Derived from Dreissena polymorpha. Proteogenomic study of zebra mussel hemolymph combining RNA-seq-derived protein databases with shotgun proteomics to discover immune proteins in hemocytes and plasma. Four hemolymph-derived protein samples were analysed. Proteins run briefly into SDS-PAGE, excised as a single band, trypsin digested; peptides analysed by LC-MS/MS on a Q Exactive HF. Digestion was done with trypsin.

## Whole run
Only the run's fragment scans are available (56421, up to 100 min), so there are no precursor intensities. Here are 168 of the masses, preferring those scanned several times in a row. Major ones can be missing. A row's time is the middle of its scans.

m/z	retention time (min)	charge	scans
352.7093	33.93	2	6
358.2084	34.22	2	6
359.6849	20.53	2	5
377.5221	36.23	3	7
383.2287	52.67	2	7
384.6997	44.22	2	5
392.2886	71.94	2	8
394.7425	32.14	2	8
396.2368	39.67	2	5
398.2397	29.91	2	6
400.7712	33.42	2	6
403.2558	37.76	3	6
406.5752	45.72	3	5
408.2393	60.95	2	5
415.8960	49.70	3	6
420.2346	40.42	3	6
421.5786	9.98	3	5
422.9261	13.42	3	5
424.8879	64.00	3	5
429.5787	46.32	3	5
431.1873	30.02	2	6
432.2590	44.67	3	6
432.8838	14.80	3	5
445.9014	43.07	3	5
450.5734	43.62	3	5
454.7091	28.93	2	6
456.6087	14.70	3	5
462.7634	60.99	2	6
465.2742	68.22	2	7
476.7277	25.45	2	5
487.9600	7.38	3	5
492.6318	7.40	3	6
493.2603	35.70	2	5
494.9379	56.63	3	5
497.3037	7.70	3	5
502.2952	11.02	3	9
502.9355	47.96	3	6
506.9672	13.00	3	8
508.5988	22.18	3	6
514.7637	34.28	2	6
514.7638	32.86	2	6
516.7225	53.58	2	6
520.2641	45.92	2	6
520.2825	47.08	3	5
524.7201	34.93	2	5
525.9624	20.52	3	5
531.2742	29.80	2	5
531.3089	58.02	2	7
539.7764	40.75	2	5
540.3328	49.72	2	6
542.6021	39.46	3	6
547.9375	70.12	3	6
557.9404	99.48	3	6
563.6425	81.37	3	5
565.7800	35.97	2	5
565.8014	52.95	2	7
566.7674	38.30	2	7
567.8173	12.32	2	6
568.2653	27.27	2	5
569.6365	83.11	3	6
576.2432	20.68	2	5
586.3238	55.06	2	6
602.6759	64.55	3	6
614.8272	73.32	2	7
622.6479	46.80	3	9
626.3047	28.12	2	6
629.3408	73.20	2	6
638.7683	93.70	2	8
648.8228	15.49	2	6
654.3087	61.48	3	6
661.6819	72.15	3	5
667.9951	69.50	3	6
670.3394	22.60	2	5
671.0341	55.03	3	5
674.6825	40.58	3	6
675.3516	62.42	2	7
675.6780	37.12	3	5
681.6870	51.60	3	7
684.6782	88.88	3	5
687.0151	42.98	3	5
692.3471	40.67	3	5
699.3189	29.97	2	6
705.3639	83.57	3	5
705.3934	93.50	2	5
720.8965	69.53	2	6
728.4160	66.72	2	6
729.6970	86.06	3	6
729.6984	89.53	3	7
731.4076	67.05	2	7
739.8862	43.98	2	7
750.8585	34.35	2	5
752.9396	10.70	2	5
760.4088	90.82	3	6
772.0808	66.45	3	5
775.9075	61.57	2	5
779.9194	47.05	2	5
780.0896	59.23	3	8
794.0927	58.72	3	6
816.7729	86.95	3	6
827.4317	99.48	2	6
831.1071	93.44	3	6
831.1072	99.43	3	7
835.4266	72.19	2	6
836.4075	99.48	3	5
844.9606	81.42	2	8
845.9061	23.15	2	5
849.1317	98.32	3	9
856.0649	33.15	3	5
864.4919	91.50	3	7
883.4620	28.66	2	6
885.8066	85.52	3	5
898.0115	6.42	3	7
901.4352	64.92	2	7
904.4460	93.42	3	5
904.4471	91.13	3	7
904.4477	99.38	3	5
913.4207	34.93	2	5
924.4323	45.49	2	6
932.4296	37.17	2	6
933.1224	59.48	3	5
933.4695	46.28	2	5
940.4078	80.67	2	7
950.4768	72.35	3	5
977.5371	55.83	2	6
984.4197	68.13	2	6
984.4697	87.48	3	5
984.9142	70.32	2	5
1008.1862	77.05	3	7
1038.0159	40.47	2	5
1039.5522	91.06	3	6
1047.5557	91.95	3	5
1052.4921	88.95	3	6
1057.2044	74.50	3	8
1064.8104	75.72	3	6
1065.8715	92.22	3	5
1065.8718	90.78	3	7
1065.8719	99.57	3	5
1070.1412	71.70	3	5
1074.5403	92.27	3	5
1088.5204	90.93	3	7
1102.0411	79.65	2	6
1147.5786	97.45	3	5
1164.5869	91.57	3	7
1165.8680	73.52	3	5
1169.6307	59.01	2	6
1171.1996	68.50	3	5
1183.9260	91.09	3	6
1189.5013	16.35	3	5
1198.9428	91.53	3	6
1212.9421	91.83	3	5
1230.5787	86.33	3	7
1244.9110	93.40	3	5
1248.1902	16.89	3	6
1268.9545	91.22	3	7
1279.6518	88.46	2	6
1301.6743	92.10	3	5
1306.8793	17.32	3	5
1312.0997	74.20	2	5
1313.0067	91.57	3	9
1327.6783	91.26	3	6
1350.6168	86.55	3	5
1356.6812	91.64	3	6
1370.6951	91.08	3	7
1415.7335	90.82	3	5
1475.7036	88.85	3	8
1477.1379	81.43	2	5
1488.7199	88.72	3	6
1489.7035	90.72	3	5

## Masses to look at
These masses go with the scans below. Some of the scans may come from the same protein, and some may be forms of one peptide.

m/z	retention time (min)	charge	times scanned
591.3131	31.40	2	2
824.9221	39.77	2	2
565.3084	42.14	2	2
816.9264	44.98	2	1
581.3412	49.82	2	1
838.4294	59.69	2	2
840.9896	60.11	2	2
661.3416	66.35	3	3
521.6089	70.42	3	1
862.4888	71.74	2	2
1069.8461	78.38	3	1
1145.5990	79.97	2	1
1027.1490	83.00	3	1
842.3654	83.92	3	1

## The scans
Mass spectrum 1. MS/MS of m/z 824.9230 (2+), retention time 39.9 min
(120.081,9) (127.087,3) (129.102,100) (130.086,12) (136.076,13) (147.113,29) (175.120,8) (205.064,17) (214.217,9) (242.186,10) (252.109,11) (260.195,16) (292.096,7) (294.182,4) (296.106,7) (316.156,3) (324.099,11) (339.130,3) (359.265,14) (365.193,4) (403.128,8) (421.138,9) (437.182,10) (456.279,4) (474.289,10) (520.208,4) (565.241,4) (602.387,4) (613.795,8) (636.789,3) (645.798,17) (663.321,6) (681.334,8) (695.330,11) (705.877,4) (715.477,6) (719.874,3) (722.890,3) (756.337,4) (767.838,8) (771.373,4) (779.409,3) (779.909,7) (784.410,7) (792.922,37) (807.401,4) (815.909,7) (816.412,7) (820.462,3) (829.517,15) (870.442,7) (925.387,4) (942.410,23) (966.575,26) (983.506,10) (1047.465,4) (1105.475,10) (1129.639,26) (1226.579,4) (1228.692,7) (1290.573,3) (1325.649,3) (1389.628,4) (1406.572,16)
Fragment matches: 129.10: y1-H2O+; 130.09: y1-NH3+; 136.08: imm Y; 147.11: y1+; 205.06: b2+; 242.19: y2-H2O+; 252.11: int. HN; 260.20: y2+; 292.10: b3+; 359.27: y3+; 365.19: int. HNL; 403.13: b4-H2O+; 421.14: b4+; 456.28: y4-H2O+; 474.29: y4+; 520.21: b5+; 602.39: y5+; 636.79: b11-H2O++; 645.80: b11++; 695.33: b12++; 715.48: y6+; 722.89: y12++; 792.92: prec-CH4SO++; 815.91: prec-H2O++; 816.41: prec-NH3++; 829.52: y7+; 966.58: y8+; 1047.47: b9+; 1129.64: y9+; 1226.58: b11-CH4SO+; 1228.69: y10+; 1290.57: b11+; 1325.65: b12-CH4SO+; 1389.63: b12+
Possible peptides: {"M[Oxidation]GSEVYHNLKDVIK": "99%"}

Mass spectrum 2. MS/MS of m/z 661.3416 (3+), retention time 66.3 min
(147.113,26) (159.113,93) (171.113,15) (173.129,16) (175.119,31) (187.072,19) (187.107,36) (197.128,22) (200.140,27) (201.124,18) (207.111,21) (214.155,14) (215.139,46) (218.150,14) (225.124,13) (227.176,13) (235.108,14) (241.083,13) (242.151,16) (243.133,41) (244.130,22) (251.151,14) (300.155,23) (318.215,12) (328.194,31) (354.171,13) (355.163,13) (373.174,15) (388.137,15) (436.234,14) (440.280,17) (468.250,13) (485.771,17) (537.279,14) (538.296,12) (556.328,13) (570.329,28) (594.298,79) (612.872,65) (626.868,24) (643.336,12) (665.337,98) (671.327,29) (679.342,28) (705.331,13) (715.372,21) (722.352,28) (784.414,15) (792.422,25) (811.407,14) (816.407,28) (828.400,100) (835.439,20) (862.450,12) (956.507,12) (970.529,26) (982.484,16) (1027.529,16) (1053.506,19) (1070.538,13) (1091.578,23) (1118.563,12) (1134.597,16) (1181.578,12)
Fragment matches: 175.12: y1+; 215.14: a2+; 225.12: b2-H2O+; 243.13: b2+; 300.16: int. ELG; 354.17: b3-H2O+; 388.14: int. EEE; 436.23: y3+; 537.28: y4+; 594.30: y5+; 665.34: y6+; 671.33: b6+; 784.41: b7+; 828.40: y7+; 982.48: y8-NH3+; 1053.51: y9-NH3+; 1070.54: y9+; 1181.58: y10-NH3+
Possible peptides: {"IEEELGIQAK[Carbamyl]YAGTNFR": "90%"}

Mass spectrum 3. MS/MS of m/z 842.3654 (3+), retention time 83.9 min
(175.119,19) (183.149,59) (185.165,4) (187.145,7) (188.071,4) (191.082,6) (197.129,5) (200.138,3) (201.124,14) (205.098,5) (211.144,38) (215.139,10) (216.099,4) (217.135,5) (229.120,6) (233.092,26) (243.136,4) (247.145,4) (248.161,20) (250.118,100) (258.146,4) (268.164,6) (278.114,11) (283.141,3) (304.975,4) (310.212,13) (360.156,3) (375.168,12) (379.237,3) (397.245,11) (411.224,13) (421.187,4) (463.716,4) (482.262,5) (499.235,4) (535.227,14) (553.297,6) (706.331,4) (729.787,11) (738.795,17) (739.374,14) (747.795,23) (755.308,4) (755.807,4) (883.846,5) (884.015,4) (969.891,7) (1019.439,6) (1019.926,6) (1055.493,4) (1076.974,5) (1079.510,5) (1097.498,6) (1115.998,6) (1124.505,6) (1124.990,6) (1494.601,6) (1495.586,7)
Fragment matches: 183.15: int. PI-CO; 201.12: int. SI; 211.14: int. PI; 215.14: int. IE-CO; 243.14: int. IE; 248.16: y2+; 250.12: a2+; 278.11: b2+; 310.21: int. PIV; 360.16: int. DPF; 375.17: b3+; 397.25: int. PIVS; 411.22: y3+; 482.26: y4+; 553.30: y5+; 738.80: y12-H2O++; 739.37: y6+; 747.80: y12++; 969.89: y16++; 1019.44: y17++; 1097.50: y9+; 1116.00: y19-NH3++; 1124.51: y19++; 1494.60: y12+
Possible peptides: {"NYPIVSIEDPFDQDDWAAYTK, carrying a calcium ion in place of two protons (+37.947 Da) at an undetermined site": "90%"}

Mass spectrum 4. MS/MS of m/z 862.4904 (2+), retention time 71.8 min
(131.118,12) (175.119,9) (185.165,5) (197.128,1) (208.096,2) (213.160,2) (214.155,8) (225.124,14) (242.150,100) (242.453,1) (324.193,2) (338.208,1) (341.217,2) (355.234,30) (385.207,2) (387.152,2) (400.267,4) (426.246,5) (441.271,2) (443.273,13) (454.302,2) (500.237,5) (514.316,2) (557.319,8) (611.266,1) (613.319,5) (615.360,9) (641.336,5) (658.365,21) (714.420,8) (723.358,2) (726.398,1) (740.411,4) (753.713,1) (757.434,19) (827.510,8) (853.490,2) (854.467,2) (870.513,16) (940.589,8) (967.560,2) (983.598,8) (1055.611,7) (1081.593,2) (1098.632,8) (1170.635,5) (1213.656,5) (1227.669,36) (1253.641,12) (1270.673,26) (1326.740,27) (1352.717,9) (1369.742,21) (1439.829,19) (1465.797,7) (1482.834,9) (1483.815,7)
Fragment matches: 175.12: y1+; 185.17: int. IV-CO; 213.16: int. IV; 214.16: a2+; 225.12: b2-NH3+; 242.15: b2+; 338.21: b3-NH3+; 341.22: int. QIV; 355.23: b3+; 385.21: int. IVGD; 387.15: int. VGDD; 426.25: y3-NH3+; 441.27: int. DLLV; 443.27: y3+; 454.30: b4+; 557.32: y4+; 641.34: y5-NH3+; 658.37: y5+; 723.36: b7-H2O+; 740.41: y6-NH3+; 757.43: y6+; 853.49: prec-H2O++; 854.47: b8+; 870.51: y7+; 967.56: b9+; 983.60: y8+; 1081.59: y9-NH3+; 1098.63: y9+; 1213.66: y10+; 1253.64: y11-NH3+; 1270.67: y11+; 1352.72: y12-NH3+; 1369.74: y12+; 1465.80: y13-NH3+; 1482.83: y13+
Possible peptides: {"IQIVGDDLLVTNPK[Carbamyl]R": "90%"}

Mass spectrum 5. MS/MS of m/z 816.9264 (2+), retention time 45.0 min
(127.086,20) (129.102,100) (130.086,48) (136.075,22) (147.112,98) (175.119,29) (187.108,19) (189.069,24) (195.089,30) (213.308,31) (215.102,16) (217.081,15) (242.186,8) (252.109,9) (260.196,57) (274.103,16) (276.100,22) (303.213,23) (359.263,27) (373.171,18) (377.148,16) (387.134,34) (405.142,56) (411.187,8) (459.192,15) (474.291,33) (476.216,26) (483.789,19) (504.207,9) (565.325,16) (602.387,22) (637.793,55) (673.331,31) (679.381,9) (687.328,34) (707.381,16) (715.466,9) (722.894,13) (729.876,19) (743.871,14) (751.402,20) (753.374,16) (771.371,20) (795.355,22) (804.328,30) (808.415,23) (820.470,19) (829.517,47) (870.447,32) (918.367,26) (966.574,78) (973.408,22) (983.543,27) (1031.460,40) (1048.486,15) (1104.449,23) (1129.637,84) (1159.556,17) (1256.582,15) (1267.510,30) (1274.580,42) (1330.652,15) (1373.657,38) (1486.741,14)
Compared with scan 1, this peptide measures about 15.99 Da lighter. Recurring here: that scan's y3+, y4+, y5+, y6+, y7+, y8+, y9+ and y12++. Moved by the same mass: that scan's b2+ to 189.07, b3+ to 276.10, b4+ to 405.14, b5+ to 504.21, b9+ to 1031.46.
Fragment matches: 129.10: y1-H2O+; 130.09: y1-NH3+; 136.08: imm Y; 147.11: y1+; 187.11: int. DV-CO; 189.07: b2+; 215.10: int. DV; 217.08: int. SE; 242.19: y2-H2O+; 252.11: int. HN; 260.20: y2+; 274.10: int. GSE; 276.10: b3+; 359.26: y3+; 373.17: int. GSEV; 377.15: a4+; 387.13: b4-H2O+; 405.14: b4+; 474.29: y4+; 476.22: a5+; 483.79: y8++; 504.21: b5+; 565.33: y9++; 602.39: y5+; 637.79: b11++; 679.38: y11++; 687.33: b12++; 715.47: y6+; 722.89: y12++; 743.87: b13++; 751.40: y13++; 804.33: b7+; 808.42: prec-NH3++; 829.52: y7+; 918.37: b8+; 966.57: y8+; 1031.46: b9+; 1129.64: y9+; 1159.56: b10+; 1256.58: b11-H2O+; 1274.58: b11+; 1373.66: b12+; 1486.74: b13+
Possible peptides: {"MGSEVYHNLKDVIK": "99%"}

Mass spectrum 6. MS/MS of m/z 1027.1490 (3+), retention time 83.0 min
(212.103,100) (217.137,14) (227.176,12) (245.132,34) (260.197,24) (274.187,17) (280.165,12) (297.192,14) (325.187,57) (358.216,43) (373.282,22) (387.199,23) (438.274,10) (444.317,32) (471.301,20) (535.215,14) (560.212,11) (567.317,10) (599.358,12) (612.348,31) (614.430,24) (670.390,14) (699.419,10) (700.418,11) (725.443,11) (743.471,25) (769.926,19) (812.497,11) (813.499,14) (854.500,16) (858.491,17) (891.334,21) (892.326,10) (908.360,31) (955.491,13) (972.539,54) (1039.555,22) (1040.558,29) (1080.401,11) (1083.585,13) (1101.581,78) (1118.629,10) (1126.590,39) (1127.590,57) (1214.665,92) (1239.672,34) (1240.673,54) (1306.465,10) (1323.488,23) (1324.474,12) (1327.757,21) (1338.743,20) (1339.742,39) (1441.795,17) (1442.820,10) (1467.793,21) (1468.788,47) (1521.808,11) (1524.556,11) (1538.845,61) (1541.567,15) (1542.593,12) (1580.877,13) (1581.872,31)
Fragment matches: 212.10: int. PN; 227.18: int. IL; 260.20: y2+; 325.19: int. PNI; 373.28: y3+; 438.27: int. PNIL; 444.32: y4+; 535.22: b5+; 567.32: int. PNILE; 614.43: y6+; 743.47: y7+; 769.93: y14++; 858.49: y8+; 891.33: b8-NH3+; 908.36: b8+; 972.54: y9+; 1080.40: b10+; 1083.59: y10-H2O+; 1101.58: y10+; 1214.67: y11+; 1306.47: b13-NH3+; 1323.49: b13+; 1327.76: y12+; 1441.80: y13+; 1521.81: y14-NH3+; 1524.56: b15-NH3+; 1538.85: y14+
Possible peptides: {"YGQDAC[Carbamidomethyl]NVGDEGGFAPNILENDEGLALLK": "99%"}
Likely also present: LMLLLEVISGEQLPKPDR, 2+, precursor 1026.08. Ions: 245.13: b2+; 358.22: b3+; 387.20: y3+; 471.30: b4+; 612.35: y5+; 812.50: b7+; 1039.56: y9+; 1126.59: y10+; 1239.67: y11+; 1338.74: y12+

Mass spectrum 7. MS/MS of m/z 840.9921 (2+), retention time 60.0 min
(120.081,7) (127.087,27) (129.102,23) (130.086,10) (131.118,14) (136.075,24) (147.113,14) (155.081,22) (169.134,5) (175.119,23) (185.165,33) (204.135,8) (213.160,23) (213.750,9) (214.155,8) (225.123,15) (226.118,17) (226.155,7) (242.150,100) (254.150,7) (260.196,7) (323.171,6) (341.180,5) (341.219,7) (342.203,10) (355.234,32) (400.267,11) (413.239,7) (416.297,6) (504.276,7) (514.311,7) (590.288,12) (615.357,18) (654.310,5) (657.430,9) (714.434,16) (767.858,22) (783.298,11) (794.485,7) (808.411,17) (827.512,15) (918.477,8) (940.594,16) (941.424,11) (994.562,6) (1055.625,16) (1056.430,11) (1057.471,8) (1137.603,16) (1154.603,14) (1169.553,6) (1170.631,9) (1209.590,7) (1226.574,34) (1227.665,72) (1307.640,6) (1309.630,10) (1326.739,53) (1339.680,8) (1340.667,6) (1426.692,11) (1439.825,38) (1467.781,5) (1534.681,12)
Relative to scan 4, this peptide measures about 43.00 Da lighter. Shared peaks include that scan's b2+, b3+ and y1+. Moved by the same mass: scan 4's y3+ to 400.27, y4+ to 514.31, y5+ to 615.36, y6+ to 714.43, y7+ to 827.51.
Fragment matches: 175.12: y1+; 185.17: int. IV-CO; 213.16: int. IV; 214.16: a2+; 225.12: b2-NH3+; 226.16: int. PK; 242.15: b2+; 341.22: int. QIV; 342.20: int. DLL; 355.23: b3+; 400.27: y3+; 514.31: y4+; 615.36: y5+; 714.43: y6+; 827.51: y7+; 940.59: y8+; 1055.63: y9+; 1227.67: y11+; 1326.74: y12+; 1439.83: y13+
Possible peptides: {"IQIVGDDLLVTNPKR": "90%"}

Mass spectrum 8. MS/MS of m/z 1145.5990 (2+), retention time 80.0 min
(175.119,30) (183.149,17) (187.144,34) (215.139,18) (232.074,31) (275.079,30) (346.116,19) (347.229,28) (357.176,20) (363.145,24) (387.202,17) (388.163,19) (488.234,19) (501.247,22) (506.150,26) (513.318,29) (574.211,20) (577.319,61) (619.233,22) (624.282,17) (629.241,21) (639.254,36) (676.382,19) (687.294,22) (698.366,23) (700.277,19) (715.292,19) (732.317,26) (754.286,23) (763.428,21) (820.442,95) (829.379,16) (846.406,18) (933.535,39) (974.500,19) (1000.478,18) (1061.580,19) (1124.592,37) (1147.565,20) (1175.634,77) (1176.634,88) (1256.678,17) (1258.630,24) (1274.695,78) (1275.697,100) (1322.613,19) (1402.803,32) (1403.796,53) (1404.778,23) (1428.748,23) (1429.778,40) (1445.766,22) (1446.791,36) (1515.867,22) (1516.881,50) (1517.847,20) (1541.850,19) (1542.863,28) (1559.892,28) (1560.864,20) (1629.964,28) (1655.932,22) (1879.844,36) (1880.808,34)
Fragment matches: 232.07: b2+; 346.12: b3+; 347.23: y3+; 388.16: int. NC[Carbamidomethyl]L; 501.25: int. NC[Carbamidomethyl]LL; 506.15: b4+; 577.32: y5+; 619.23: b5+; 676.38: y6+; 715.29: b6-NH3+; 732.32: b6+; 763.43: y7+; 820.44: y8+; 933.54: y9+; 1061.58: y10+; 1175.63: y11+; 1176.63: y11+ iso1; 1256.68: y12-H2O+; 1274.70: y12+; 1275.70: y12+ iso1; 1428.75: y13-NH3+; 1541.85: y14-NH3+; 1542.86: y14-NH3+ iso1
Possible peptides: {"AC[Carbamidomethyl]NC[Carbamidomethyl]LLLK[Carbamyl]VNQIGSVTESIK": "90%"}

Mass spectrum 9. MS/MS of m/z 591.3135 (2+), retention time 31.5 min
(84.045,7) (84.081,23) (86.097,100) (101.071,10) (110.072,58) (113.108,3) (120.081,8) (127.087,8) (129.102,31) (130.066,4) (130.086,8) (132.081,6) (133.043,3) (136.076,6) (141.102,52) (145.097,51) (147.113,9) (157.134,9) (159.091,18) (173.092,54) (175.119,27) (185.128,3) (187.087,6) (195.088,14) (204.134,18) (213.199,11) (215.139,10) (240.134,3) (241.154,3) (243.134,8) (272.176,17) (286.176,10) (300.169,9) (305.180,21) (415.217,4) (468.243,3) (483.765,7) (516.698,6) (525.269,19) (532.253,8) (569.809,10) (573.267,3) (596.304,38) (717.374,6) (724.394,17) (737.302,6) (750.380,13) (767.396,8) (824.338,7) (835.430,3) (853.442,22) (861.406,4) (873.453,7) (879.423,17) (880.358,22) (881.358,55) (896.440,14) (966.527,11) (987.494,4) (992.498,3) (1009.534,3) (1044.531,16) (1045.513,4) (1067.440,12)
Fragment matches: 84.05: imm E-H2O; 84.08: imm K-NH3; 86.10: imm L/I; 129.10: y1-H2O+; 130.09: y1-NH3+; 136.08: imm Y; 145.10: a2+; 147.11: y1+; 157.13: int. AI-CO; 173.09: b2+; 185.13: int. AI; 204.13: y2+; 215.14: int. IE-CO; 243.13: int. IE; 286.18: b3+; 305.18: y3+; 415.22: b4+; 468.24: y4+; 525.27: y5+; 596.30: y6+; 750.38: y7-NH3+; 767.40: y7+; 879.42: y8-NH3+; 896.44: y8+; 992.50: y9-NH3+; 1009.53: y9+
Possible peptides: {"TAIEK[Carbamyl]AGYTGK": "90%"}

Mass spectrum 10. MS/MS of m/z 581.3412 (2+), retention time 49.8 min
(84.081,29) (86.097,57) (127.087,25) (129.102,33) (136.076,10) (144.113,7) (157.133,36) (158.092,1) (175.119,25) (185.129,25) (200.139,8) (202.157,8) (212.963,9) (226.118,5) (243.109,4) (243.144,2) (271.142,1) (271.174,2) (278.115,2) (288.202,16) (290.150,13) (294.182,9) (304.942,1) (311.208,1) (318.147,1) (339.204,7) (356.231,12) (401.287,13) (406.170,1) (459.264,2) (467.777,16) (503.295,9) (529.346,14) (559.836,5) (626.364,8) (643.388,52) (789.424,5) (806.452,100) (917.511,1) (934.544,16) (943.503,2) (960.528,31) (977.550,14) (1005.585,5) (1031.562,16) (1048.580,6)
Fragment matches: 84.08: imm K-NH3; 86.10: imm L/I; 129.10: a1+; 136.08: imm Y; 158.09: y1-NH3+; 175.12: y1+; 200.14: a2+; 243.11: int. NQ; 271.17: y2-NH3+; 278.12: int. YN; 288.20: y2+; 339.20: b3-NH3+; 356.23: b3+; 401.29: y3+; 406.17: int. YNQ; 459.26: y7-NH3++; 467.78: y7++; 503.30: y8++; 529.35: y4+; 626.36: y5-NH3+; 643.39: y5+; 789.42: y6-NH3+; 806.45: y6+; 934.54: y7+; 1005.59: y8+
Possible peptides: {"[Carbamyl]-LAKYNQILR": "55%", "LAK[Carbamyl]YNQILR": "35%"}

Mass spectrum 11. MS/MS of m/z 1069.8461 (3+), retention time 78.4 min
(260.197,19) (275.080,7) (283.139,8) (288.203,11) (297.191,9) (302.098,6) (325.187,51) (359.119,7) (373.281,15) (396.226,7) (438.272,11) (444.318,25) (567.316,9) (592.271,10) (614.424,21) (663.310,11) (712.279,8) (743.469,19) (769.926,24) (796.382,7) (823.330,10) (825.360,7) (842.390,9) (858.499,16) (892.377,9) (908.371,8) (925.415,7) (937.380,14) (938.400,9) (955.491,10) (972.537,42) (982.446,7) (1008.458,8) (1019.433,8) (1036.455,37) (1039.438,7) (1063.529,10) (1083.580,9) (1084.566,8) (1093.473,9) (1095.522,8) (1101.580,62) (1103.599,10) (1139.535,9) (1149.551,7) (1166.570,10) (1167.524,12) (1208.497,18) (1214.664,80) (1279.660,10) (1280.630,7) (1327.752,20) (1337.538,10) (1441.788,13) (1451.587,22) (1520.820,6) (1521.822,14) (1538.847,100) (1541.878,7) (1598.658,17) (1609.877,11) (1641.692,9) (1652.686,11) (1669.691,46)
Compared with scan 6, this peptide measures about 128.09 Da heavier. Shared peaks include scan 6's y8+, y9+, y10+, y11+, y12+, y13+, y14+ and y14++. Shifted by that mass: scan 6's b5+ to 663.31 (b6+ here), b8+ to 1036.46 (b9+ here), b10+ to 1208.50 (b11+ here), b13+ to 1451.59 (b14+ here).
Fragment matches: 260.20: y2+; 275.08: int. C[Carbamidomethyl]N; 283.14: int. APN; 302.10: int. GDE; 325.19: int. PNI; 359.12: int. END; 373.28: y3+; 396.23: int. APNI; 438.27: int. PNIL; 444.32: y4+; 567.32: int. PNILE; 592.27: b5+; 614.42: y6+; 663.31: b6+; 743.47: y7+; 769.93: y14++; 858.50: y8+; 937.38: b8+; 972.54: y9+; 1008.46: a9+; 1019.43: b9-NH3+; 1036.46: b9+; 1093.47: b10+; 1101.58: y10+; 1208.50: b11+; 1214.66: y11+; 1327.75: y12+; 1337.54: b12+; 1441.79: y13+; 1451.59: b14+; 1520.82: y14-H2O+; 1521.82: y14-NH3+; 1538.85: y14+; 1598.66: b15+; 1609.88: y15+; 1641.69: a16+; 1669.69: b16+
Possible peptides: {"KYGQDAC[Carbamidomethyl]NVGDEGGFAPNILENDEGLALLK": "99%"}

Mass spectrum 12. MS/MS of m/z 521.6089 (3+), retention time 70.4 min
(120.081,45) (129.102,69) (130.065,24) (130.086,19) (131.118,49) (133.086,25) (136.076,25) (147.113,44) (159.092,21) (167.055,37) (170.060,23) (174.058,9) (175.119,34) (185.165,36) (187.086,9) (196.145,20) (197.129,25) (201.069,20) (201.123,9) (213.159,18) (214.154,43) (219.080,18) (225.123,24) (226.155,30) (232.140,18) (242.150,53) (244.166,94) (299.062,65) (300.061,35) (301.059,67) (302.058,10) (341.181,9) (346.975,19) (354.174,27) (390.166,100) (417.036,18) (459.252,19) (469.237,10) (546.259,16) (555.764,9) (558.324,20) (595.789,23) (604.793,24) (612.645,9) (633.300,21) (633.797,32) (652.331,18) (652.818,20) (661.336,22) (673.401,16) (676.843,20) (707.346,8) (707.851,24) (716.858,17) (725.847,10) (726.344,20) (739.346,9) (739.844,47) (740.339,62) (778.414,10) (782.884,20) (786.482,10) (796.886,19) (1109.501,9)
Fragment matches: 129.10: y1-H2O+; 130.09: y1-NH3+; 147.11: y1+; 214.15: a2+; 225.12: b2-NH3+; 226.16: y2-H2O+; 242.15: b2+; 244.17: y2+; 341.18: y3-NH3+; 459.25: y4+; 469.24: y8++; 546.26: y10-H2O++; 558.32: y5+; 595.79: y11-H2O++; 604.79: y11++; 652.33: y12-H2O++; 652.82: y12-NH3++; 661.34: y12++; 716.86: y13-NH3++
Possible peptides: {"IQIVGDDLLVTNPK + a calcium ion in place of two protons (+37.947 Da) (site open)": "90%"}

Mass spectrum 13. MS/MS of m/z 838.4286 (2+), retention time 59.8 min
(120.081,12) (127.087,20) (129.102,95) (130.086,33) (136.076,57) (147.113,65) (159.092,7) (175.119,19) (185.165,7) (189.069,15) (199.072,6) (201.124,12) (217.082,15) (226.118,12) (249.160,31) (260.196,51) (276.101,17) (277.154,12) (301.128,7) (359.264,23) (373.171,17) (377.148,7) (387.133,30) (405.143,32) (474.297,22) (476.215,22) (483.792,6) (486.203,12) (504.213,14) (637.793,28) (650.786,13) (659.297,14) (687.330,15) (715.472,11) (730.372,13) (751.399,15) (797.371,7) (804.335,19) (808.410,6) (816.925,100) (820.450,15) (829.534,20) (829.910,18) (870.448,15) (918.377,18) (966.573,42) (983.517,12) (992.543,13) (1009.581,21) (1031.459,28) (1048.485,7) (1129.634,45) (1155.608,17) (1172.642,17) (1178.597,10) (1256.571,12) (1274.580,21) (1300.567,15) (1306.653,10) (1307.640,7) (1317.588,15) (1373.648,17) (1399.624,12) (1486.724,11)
Relative to scan 5, this peptide measures about 43.00 Da heavier. Shared peaks include that scan's b5+, b7+, b8+, b9+, y1+, y2+, y3+ and y4+. Shifted by that mass, divided by the ion's charge: scan 5's b11+ to 1317.59, b11++ to 659.30, y8+ to 1009.58, y9+ to 1172.64.
Fragment matches: 129.10: y1-H2O+; 130.09: y1-NH3+; 136.08: imm Y; 147.11: y1+; 189.07: b2+; 199.07: int. SE-H2O; 217.08: int. SE; 260.20: y2+; 276.10: b3+; 301.13: int. YH; 359.26: y3+; 373.17: int. GSEV; 377.15: a4+; 387.13: b4-H2O+; 405.14: b4+; 474.30: y4+; 476.22: a5+; 486.20: b5-H2O+; 504.21: b5+; 650.79: b11-NH3++; 659.30: b11++; 804.34: b7+; 829.91: prec-NH3++; 918.38: b8+; 992.54: y8-NH3+; 1009.58: y8+; 1031.46: b9+; 1155.61: y9-NH3+; 1172.64: y9+; 1300.57: b11-NH3+; 1317.59: b11+; 1399.62: b12-NH3+
Possible peptides: {"MGSEVYHNLK[Carbamyl]DVIK": "90%"}

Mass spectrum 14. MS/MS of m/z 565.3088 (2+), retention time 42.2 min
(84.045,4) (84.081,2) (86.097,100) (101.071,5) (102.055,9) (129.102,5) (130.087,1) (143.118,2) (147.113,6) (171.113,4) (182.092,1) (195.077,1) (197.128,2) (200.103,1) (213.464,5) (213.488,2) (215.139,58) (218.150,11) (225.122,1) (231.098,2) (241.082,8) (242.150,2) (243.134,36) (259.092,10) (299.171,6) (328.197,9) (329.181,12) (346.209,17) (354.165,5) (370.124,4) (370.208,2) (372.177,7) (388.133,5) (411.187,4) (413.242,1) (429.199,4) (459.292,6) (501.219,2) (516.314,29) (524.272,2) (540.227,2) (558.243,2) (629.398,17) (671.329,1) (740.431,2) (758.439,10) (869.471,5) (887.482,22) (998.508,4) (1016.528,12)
Fragment matches: 84.05: imm E-H2O; 84.08: imm K-NH3; 86.10: imm L/I; 101.07: imm Q; 102.06: imm E; 129.10: y1-H2O+; 130.09: y1-NH3+; 143.12: int. LG-CO; 147.11: y1+; 171.11: int. LG; 200.10: int. QA; 215.14: a2+; 218.15: y2+; 225.12: b2-H2O+; 231.10: int. EE-CO; 241.08: int. EE-H2O; 242.15: int. IQ; 243.13: b2+; 259.09: int. EE; 299.17: int. GIQ; 328.20: y3-H2O+; 329.18: y3-NH3+; 346.21: y3+; 354.17: b3-H2O+; 370.12: int. EEE-H2O; 370.21: int. GIQA; 372.18: b3+; 388.13: int. EEE; 413.24: int. ELGI; 429.20: int. EELG; 459.29: y4+; 501.22: b4+; 516.31: y5+; 629.40: y6+; 671.33: b6+; 740.43: y7-H2O+; 758.44: y7+; 869.47: y8-H2O+; 887.48: y8+; 998.51: y9-H2O+; 1016.53: y9+
Possible peptides: {"IEEELGIQAK": "99%"}

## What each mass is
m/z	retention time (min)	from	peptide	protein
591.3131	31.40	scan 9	TAIEK[Carbamyl]AGYTGK	Enolase (A0A9D4IQG2)
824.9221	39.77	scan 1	M[Oxidation]GSEVYHNLKDVIK	Enolase (A0A9D4IQG2)
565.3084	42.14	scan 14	IEEELGIQAK	Enolase (A0A9D4IQG2)
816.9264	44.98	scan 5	MGSEVYHNLKDVIK	Enolase (A0A9D4IQG2)
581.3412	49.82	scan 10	[Carbamyl]-LAKYNQILR (site uncertain)	Enolase (A0A9D4IQG2)
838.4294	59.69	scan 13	MGSEVYHNLK[Carbamyl]DVIK	Enolase (A0A9D4IQG2)
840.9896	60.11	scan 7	IQIVGDDLLVTNPKR	Enolase (A0A9D4IQG2)
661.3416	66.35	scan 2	IEEELGIQAK[Carbamyl]YAGTNFR	Enolase (A0A9D4IQG2)
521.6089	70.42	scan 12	IQIVGDDLLVTNPK with a calcium ion in place of two protons (+37.947 Da); the site is not settled	Enolase (A0A9D4IQG2)
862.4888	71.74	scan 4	IQIVGDDLLVTNPK[Carbamyl]R	Enolase (A0A9D4IQG2)
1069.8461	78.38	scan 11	KYGQDAC[Carbamidomethyl]NVGDEGGFAPNILENDEGLALLK	Enolase (A0A9D4IQG2)
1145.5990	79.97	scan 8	AC[Carbamidomethyl]NC[Carbamidomethyl]LLLK[Carbamyl]VNQIGSVTESIK	Enolase (A0A9D4IQG2)
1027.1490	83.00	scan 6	YGQDAC[Carbamidomethyl]NVGDEGGFAPNILENDEGLALLK	Enolase (A0A9D4IQG2)
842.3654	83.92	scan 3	NYPIVSIEDPFDQDDWAAYTK + a calcium ion in place of two protons (+37.947 Da) (site open)	Enolase (A0A9D4IQG2)

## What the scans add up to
- Scans 1, 2, 3, 4, 5, 6, 7, 8, 9, 10, 11, 12, 13 and 14: 11 peptides of Enolase (DPMN_159151, A0A9D4IQG2). These scans cover residues 184-197, 199-239, 287-307, 314-328, 337-356 and 405-430 of its 436 residues.